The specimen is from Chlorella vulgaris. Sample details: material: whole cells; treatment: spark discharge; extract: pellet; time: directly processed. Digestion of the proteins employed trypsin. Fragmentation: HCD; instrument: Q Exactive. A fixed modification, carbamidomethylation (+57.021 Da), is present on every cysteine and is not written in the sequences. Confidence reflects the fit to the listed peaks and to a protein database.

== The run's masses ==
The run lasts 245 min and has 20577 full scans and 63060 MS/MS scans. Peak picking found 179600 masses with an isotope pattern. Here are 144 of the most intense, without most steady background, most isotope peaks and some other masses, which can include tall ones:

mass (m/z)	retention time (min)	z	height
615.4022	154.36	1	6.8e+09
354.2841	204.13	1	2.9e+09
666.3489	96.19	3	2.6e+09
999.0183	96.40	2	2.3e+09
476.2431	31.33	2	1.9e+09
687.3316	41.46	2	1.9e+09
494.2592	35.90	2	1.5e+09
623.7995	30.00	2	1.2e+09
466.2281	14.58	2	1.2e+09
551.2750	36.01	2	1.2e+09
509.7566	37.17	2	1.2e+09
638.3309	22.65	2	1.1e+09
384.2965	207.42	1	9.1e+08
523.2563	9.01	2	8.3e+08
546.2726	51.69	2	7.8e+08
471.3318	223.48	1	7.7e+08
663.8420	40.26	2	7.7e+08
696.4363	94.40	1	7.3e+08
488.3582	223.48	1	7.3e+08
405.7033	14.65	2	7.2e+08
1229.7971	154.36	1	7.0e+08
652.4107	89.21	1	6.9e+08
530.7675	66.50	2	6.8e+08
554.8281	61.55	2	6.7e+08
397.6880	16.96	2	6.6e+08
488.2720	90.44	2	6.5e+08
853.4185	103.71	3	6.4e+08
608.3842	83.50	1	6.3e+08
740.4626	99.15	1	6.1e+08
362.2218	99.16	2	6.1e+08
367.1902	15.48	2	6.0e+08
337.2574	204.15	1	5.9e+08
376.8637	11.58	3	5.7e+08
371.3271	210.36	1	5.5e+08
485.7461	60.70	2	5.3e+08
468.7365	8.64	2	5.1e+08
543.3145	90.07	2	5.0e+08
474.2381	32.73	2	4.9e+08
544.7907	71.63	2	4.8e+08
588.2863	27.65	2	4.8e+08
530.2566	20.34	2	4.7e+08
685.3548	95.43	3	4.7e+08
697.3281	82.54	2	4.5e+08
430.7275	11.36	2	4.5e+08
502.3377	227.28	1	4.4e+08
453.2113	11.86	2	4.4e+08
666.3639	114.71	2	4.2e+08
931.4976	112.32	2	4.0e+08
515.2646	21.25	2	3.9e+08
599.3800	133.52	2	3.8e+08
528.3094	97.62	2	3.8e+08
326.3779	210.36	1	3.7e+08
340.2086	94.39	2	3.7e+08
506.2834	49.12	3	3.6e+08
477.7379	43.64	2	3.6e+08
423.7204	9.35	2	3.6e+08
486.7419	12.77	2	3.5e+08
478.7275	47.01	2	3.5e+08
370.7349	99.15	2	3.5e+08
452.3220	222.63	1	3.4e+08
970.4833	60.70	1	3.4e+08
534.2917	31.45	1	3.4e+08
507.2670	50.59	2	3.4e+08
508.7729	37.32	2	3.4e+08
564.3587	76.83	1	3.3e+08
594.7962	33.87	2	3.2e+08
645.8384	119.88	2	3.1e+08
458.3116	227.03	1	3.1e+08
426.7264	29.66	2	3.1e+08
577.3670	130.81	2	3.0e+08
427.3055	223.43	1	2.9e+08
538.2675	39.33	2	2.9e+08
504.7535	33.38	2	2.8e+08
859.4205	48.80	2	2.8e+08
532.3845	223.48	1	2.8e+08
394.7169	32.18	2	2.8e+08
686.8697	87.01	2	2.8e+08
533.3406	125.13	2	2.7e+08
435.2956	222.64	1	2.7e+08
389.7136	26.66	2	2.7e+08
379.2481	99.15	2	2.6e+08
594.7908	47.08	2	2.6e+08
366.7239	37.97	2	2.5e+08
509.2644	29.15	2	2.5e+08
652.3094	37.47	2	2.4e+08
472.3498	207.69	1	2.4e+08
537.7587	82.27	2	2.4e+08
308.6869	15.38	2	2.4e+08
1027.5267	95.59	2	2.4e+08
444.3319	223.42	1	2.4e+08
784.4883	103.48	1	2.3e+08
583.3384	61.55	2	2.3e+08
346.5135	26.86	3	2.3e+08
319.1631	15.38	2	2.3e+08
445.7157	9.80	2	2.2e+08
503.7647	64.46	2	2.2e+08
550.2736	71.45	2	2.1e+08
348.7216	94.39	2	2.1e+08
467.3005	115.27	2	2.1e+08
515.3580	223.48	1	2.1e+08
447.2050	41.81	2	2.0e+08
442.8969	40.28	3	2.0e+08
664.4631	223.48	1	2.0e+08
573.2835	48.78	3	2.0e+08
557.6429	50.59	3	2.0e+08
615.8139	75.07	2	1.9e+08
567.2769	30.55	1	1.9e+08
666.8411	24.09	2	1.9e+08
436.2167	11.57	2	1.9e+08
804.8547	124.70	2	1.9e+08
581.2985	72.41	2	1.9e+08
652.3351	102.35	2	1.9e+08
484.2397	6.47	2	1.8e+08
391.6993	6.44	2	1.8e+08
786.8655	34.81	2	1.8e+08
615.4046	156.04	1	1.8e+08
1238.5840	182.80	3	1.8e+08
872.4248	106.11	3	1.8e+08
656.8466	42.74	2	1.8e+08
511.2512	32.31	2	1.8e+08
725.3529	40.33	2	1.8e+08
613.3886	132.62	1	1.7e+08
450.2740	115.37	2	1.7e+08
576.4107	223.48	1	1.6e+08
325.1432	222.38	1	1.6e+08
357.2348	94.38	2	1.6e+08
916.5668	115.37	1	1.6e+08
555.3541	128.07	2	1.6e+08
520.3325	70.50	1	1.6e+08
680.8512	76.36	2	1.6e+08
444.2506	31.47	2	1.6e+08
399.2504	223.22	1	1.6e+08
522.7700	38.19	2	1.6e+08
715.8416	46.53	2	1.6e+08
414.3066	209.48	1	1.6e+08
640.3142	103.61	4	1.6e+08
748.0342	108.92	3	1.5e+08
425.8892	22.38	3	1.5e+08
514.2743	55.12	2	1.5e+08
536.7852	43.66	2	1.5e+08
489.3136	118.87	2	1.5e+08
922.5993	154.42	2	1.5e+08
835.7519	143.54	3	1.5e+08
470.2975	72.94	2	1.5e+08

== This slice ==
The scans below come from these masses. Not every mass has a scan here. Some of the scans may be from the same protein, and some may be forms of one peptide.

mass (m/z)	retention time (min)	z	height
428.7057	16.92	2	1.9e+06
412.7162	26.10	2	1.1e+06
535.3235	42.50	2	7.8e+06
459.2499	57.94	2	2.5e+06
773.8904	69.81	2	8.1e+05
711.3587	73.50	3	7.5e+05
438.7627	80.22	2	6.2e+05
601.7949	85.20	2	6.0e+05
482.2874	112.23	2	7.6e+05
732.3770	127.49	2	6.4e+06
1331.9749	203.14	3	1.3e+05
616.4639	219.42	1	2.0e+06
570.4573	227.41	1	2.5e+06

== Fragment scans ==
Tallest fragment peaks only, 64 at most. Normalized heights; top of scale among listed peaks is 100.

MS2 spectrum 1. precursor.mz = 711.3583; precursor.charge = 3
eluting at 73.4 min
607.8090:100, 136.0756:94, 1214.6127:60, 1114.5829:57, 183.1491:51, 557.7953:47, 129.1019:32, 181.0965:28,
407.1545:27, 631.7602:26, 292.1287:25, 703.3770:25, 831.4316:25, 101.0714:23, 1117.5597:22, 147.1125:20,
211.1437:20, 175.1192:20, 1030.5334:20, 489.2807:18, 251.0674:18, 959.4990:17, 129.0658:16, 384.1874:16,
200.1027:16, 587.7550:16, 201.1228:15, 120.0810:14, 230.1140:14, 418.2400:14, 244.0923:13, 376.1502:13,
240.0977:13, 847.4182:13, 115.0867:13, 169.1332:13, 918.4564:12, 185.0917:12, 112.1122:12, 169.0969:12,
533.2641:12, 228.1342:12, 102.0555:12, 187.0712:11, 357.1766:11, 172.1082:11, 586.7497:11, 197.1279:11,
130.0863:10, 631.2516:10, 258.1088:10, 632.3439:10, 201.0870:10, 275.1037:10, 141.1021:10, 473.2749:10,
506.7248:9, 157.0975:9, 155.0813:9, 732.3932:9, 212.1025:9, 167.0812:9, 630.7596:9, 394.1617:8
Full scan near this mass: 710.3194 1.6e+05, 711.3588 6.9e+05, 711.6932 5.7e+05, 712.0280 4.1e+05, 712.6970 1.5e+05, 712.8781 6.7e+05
Fragment matches: 175.12 = y1, 489.28 = y5, 732.39 = y7, 847.42 = y8, 918.46 = y9, 1114.58 = y11, 557.80 = y11^2, 292.13 = b2, 407.15 = b3, 1214.61 = b11, 172.11 = y3-H2O^2, 275.10 = b2-NH3, 240.10 = AGE-H2O internal, 244.09 = DGA internal, 258.11 = AGE internal, 357.18 = QDI internal, 101.07 = Q immonium, 102.06 = E immonium, 136.08 = Y immonium
Interpretation: YQDIQAGEIPVADKDGASVR
Reliability: probable

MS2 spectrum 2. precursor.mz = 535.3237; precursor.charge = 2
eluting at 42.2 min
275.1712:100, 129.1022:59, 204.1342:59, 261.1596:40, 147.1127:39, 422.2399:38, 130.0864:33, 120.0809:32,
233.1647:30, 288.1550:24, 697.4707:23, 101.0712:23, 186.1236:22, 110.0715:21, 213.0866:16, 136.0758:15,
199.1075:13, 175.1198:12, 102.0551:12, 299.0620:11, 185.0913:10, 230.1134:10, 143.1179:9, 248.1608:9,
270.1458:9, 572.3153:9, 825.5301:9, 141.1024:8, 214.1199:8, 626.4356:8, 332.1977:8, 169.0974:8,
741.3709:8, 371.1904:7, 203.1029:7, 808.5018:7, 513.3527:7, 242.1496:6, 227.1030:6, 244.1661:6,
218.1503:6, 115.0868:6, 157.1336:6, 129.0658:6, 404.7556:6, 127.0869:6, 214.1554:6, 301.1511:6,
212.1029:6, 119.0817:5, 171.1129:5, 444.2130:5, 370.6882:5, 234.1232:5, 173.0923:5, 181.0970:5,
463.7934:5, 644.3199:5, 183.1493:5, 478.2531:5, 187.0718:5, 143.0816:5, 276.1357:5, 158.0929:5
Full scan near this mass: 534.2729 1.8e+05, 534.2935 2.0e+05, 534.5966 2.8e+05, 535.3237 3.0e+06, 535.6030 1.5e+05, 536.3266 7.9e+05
Fragment matches: 147.11 = y1, 513.35 = y4, 626.44 = y5, 697.47 = y6, 825.53 = y7, 463.79 = y8^2, 444.21 = b4, 129.10 = y1-H2O, 130.09 = y1-NH3, 808.50 = y7-NH3, 404.76 = y7-NH3^2, 227.10 = b2-H2O, 101.07 = Q immonium
Interpretation: (+42.01)-TTQAIRPIK
Reliability: secure

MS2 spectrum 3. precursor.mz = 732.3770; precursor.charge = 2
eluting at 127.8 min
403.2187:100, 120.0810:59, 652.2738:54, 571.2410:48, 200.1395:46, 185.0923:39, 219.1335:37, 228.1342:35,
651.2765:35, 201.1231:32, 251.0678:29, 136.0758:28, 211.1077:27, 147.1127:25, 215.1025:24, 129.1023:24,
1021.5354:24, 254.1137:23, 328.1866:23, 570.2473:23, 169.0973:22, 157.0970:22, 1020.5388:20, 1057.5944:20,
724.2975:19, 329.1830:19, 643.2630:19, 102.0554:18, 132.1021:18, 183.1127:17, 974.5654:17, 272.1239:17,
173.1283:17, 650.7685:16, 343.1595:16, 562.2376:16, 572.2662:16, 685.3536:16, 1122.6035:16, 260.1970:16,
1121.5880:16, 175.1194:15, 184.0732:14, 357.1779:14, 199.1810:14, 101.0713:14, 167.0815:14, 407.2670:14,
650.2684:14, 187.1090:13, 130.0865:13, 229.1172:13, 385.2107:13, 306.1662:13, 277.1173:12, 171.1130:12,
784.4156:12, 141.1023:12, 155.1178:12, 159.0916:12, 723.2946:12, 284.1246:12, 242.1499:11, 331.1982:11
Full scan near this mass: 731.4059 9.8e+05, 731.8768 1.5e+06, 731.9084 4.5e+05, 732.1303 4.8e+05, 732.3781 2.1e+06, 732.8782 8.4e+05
Fragment matches: 147.11 = y1, 260.20 = y2, 1121.59 = y9, 228.13 = b2, 343.16 = b3, 129.10 = y1-H2O, 130.09 = y1-NH3, 1057.59 = y9-CH4SO, 211.11 = b2-NH3, 200.14 = a2, 102.06 = E immonium, 120.08 = F immonium
Interpretation: NLDPFLM(+15.99)LDELK
Reliability: uncertain

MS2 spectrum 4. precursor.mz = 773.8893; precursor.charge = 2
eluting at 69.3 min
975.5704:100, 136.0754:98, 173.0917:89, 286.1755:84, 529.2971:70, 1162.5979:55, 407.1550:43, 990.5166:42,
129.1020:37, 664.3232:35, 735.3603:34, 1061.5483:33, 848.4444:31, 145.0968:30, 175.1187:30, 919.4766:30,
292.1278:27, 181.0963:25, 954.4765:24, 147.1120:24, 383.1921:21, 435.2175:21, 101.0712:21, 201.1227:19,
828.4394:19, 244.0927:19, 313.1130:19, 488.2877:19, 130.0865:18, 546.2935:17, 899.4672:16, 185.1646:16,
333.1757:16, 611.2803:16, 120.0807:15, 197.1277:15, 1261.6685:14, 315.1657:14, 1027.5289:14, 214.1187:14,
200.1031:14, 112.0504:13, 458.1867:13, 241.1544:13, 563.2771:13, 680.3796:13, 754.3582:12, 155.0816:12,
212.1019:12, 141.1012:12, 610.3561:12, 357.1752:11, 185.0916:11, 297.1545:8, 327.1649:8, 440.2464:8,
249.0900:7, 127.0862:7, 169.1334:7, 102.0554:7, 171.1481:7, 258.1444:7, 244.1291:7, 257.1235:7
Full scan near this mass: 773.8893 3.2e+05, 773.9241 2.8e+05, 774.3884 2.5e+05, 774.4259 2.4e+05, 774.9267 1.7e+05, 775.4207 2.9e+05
Compared with scan 1, the neutral mass is about 585.29 Da lighter. Shared peaks include scan 1's b2 and b3. Moved by the same mass: that scan's y9 to 333.18 (y3 here), y11 to 529.30 (y5 here).
Fragment matches: 147.11 = y1, 333.18 = y3, 529.30 = y5, 828.44 = y8, 899.47 = y9, 1027.53 = y10, 292.13 = b2, 407.16 = b3, 129.10 = y1-H2O, 130.09 = y1-NH3, 244.13 = y2-H2O, 315.17 = y3-H2O, 257.12 = QAG internal, 357.18 = QDI internal, 383.19 = PVAD internal, 101.07 = Q immonium, 102.06 = E immonium, 136.08 = Y immonium
Interpretation: YQDIQAGEIPVADK
Reliability: secure
Likely also present: TALVTAAAIATQNSSK, 2+, precursor 773.92. Ions: 173.09 = b2, 286.18 = b3, 435.22 = y4, 563.28 = y5, 664.32 = y6, 735.36 = y7, 848.44 = y8, 919.48 = y9, 990.52 = y10, 1061.55 = y11, 1162.60 = y12, 1261.67 = y13

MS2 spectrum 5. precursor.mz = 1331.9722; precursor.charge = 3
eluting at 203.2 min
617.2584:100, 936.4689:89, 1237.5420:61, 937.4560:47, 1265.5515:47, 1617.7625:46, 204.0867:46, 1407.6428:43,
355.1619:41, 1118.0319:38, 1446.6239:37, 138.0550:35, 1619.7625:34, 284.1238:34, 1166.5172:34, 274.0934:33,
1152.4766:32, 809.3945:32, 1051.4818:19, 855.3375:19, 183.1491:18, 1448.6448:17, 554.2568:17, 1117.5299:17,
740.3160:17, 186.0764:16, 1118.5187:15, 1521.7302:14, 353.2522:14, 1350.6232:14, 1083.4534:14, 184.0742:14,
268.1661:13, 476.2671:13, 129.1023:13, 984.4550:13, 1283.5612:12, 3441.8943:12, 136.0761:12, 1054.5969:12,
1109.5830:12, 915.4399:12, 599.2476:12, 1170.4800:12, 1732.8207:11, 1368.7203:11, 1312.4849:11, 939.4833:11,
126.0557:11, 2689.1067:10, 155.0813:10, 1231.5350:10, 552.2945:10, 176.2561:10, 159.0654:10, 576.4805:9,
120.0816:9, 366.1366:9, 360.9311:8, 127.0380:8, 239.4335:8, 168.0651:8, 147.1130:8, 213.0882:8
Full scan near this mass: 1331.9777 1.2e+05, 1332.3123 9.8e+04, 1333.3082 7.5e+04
Fragment matches: no ion series assigned
Interpretation: unidentified

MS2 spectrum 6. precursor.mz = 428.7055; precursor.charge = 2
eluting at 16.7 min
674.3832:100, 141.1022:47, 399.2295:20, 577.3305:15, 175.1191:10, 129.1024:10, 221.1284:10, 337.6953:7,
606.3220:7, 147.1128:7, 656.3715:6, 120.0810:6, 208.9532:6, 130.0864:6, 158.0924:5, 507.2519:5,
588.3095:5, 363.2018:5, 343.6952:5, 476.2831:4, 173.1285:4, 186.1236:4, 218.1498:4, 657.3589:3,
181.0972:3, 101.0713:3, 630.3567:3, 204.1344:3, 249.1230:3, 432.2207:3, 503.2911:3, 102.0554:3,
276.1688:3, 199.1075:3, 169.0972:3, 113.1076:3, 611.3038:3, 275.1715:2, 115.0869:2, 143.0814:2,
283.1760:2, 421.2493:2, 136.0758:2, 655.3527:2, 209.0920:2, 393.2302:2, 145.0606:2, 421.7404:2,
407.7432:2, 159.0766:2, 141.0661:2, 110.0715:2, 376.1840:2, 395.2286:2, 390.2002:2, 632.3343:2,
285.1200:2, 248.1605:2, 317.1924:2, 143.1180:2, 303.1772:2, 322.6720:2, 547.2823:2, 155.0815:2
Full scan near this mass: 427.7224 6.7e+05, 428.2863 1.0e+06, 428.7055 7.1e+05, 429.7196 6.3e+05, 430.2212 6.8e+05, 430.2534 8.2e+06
Fragment matches: 147.11 = y1, 248.16 = y2, 395.23 = y3, 611.30 = y5, 145.06 = b2, 129.10 = y1-H2O, 130.09 = y1-NH3, 376.18 = y7-H2O^2, 120.08 = F immonium
Interpretation: SGTTDFTK
Reliability: probable

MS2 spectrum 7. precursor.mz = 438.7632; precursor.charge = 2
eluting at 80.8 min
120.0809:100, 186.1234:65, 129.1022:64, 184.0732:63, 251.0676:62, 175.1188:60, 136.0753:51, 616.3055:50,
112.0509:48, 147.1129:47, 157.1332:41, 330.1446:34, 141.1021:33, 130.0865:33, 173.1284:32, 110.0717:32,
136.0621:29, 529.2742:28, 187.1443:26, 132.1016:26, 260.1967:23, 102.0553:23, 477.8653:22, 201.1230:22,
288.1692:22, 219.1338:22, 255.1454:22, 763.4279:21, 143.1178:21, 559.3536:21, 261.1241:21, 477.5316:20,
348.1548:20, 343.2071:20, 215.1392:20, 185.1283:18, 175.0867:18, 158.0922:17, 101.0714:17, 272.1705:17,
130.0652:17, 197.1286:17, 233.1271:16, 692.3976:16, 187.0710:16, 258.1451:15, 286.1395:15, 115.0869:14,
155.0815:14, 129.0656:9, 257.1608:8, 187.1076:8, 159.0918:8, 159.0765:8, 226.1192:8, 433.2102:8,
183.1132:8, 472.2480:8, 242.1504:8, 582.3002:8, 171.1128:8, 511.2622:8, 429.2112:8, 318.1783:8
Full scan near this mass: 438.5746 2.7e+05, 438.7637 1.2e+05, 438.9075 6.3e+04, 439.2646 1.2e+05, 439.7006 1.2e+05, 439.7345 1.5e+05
Fragment matches: 147.11 = y1, 260.20 = y2, 692.40 = y6, 763.43 = y7, 185.13 = b2, 129.10 = y1-H2O, 130.09 = y1-NH3, 157.13 = a2, 120.08 = F immonium
Interpretation: LADGLFIK
Reliability: uncertain

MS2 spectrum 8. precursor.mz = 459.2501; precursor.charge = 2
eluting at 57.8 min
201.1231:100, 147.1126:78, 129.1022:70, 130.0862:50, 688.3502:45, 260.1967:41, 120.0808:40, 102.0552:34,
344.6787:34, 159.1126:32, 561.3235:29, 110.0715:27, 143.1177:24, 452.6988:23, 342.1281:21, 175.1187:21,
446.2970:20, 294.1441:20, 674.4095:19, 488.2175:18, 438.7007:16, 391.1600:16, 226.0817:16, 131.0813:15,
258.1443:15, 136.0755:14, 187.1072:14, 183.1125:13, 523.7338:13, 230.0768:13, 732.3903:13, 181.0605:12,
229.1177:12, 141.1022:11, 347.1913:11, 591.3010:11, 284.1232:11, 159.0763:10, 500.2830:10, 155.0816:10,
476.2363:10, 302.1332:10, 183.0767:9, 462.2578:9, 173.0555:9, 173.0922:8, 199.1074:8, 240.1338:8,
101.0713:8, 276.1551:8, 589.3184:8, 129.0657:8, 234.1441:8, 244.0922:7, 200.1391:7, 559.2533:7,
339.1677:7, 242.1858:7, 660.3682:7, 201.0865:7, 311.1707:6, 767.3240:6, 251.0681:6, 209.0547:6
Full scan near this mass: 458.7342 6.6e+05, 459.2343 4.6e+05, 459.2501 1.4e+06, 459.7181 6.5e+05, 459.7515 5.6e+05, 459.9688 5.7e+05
Fragment matches: 147.11 = y1, 260.20 = y2, 446.30 = y4, 561.32 = y5, 674.41 = y6, 244.09 = b2, 129.10 = y1-H2O, 130.09 = y1-NH3, 242.19 = y2-H2O, 226.08 = b2-H2O, 339.17 = b3-H2O, 102.06 = a1, 284.12 = DSV-H2O internal, 302.13 = DSV internal
Interpretation: ENLDSVLK
Reliability: secure

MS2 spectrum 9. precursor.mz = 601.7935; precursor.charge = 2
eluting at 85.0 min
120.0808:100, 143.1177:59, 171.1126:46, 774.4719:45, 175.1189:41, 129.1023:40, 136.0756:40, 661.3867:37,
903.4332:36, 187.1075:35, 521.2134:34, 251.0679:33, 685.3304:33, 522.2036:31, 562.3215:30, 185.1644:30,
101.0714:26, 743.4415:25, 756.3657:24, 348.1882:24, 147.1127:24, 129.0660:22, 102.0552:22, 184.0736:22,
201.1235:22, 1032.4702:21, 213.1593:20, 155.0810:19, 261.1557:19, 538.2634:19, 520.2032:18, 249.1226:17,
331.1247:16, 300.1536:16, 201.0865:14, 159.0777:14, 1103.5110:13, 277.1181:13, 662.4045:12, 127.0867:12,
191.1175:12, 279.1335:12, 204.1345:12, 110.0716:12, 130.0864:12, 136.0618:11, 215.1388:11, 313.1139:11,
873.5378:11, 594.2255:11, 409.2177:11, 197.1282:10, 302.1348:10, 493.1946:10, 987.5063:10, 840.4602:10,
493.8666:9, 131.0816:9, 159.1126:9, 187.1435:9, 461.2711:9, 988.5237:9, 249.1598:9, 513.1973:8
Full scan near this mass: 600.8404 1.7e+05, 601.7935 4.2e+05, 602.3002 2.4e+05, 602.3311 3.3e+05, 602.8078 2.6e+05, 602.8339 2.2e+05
Fragment matches: 175.12 = y1, 409.22 = y3, 538.26 = y4, 685.33 = y5, 756.37 = y6, 903.43 = y7, 1032.47 = y8, 1103.51 = y9, 171.11 = b2, 300.15 = b3, 143.12 = a2, 102.06 = E immonium, 120.08 = F immonium, 136.08 = Y immonium
Interpretation: VAEFAFEYAR
Reliability: secure
Likely also present: GASDVLVTLSGGK, 2+, precursor 602.33. Ions: 129.07 = b2, 147.11 = y1, 204.13 = y2, 261.16 = y3, 331.12 = b4, 348.19 = y4, 461.27 = y5, 562.32 = y6, 661.39 = y7, 774.47 = y8, 873.54 = y9

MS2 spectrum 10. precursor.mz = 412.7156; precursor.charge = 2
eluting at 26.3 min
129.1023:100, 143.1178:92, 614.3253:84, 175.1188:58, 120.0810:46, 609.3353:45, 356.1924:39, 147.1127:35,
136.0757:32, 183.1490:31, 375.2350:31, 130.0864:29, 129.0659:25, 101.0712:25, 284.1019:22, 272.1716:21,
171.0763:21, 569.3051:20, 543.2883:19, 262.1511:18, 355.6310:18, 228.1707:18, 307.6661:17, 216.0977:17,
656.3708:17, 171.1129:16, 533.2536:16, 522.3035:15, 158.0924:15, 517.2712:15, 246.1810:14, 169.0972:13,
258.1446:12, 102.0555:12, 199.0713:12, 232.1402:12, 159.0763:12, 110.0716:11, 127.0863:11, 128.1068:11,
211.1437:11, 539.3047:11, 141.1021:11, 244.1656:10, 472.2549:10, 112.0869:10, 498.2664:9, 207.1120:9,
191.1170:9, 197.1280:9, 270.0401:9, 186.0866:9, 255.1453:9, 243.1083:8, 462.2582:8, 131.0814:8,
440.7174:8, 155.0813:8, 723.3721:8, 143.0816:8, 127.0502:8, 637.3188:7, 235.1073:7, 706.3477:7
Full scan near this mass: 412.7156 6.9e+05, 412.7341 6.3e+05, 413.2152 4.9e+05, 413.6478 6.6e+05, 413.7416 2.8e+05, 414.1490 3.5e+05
Fragment matches: 175.12 = y1, 262.15 = y2, 375.24 = y3, 522.30 = y4, 609.34 = y5, 723.37 = y6, 216.10 = b2, 158.09 = y1-NH3, 706.35 = y6-NH3, 199.07 = b2-NH3, 112.09 = R-NH3 immonium, 120.08 = F immonium
Interpretation: TNSFISR
Reliability: secure

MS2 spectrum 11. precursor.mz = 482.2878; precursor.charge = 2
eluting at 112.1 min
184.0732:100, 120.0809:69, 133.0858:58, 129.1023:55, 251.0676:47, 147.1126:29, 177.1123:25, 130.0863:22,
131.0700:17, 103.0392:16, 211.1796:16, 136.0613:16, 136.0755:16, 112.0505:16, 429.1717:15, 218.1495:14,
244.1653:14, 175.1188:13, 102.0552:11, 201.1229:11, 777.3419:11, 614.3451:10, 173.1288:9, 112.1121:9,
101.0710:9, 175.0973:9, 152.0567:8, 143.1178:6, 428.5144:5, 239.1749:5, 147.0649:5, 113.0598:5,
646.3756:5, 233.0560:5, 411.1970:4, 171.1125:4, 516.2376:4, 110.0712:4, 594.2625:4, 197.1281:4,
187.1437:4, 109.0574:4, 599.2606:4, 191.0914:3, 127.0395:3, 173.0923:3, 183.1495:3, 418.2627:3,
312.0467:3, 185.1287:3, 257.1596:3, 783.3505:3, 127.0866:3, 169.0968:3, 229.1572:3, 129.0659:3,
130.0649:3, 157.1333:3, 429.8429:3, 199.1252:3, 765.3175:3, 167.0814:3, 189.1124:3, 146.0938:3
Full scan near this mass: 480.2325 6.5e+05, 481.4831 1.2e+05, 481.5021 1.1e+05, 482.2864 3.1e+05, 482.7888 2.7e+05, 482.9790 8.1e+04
Fragment matches: no ion series assigned
Interpretation: unidentified

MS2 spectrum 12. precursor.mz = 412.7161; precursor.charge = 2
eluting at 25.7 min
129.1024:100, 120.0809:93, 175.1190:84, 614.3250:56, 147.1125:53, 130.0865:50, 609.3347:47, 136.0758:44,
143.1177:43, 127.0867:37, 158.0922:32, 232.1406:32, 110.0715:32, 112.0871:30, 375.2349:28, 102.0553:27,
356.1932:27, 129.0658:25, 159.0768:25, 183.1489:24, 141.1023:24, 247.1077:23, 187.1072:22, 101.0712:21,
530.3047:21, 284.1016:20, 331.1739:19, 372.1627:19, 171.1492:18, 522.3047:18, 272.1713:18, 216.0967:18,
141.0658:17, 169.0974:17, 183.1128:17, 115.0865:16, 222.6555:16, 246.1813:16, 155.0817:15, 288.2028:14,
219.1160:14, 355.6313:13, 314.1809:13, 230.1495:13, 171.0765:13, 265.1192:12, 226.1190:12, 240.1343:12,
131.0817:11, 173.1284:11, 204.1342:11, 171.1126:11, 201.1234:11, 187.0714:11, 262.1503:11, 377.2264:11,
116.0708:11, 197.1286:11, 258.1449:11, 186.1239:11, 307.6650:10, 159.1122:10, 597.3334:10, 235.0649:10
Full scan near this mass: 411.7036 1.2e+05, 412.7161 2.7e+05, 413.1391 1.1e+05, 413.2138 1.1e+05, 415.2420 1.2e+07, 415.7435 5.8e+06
The same precursor as scan 10. Recurring here: scan 10's b2, y1, y2, y3, y4 and y5.
Fragment matches: 175.12 = y1, 262.15 = y2, 375.23 = y3, 522.30 = y4, 609.33 = y5, 216.10 = b2, 158.09 = y1-NH3, 112.09 = R-NH3 immonium, 120.08 = F immonium
Interpretation: TNSFISR
Reliability: probable

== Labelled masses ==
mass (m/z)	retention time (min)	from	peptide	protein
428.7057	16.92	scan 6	SGTTDFTK	Isopropylmalate dehydrogenase-like domain-containing protein (A0A9D4Z057)
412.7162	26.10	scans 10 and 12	TNSFISR	Isopropylmalate dehydrogenase-like domain-containing protein (A0A9D4Z057)
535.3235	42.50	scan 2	(+42.01)-TTQAIRPIK	Pirin (A0A9D4THG7)
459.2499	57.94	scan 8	ENLDSVLK	Isopropylmalate dehydrogenase-like domain-containing protein (A0A9D4Z057)
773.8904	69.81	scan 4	YQDIQAGEIPVADK	Pirin (A0A9D4THG7)
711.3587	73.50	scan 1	YQDIQAGEIPVADKDGASVR	Pirin (A0A9D4THG7)
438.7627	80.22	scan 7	LADGLFIK (uncertain)	Isopropylmalate dehydrogenase-like domain-containing protein (A0A9D4Z057), if the peptide is right
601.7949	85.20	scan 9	VAEFAFEYAR	Isopropylmalate dehydrogenase-like domain-containing protein (A0A9D4Z057)
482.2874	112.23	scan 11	unknown	-
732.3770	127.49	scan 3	NLDPFLM(+15.99)LDELK (only a guess)	Pirin (A0A9D4THG7), if the peptide is right
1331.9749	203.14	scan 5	unknown	-
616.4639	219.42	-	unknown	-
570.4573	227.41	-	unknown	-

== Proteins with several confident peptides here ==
- Scans 1, 2 and 4: 3 peptides of Pirin (D9Q98_007776, A0A9D4THG7). These scans cover residues 2-10 and 138-157 of its 293 residues. Scan 3 may belong here too.
- Scans 6, 8, 9, 10 and 12: 4 peptides of Isopropylmalate dehydrogenase-like domain-containing protein (D9Q98_002872, A0A9D4Z057). These scans cover residues 83-97, 186-195 and 356-363 of its 371 residues. Scan 7 may belong here too.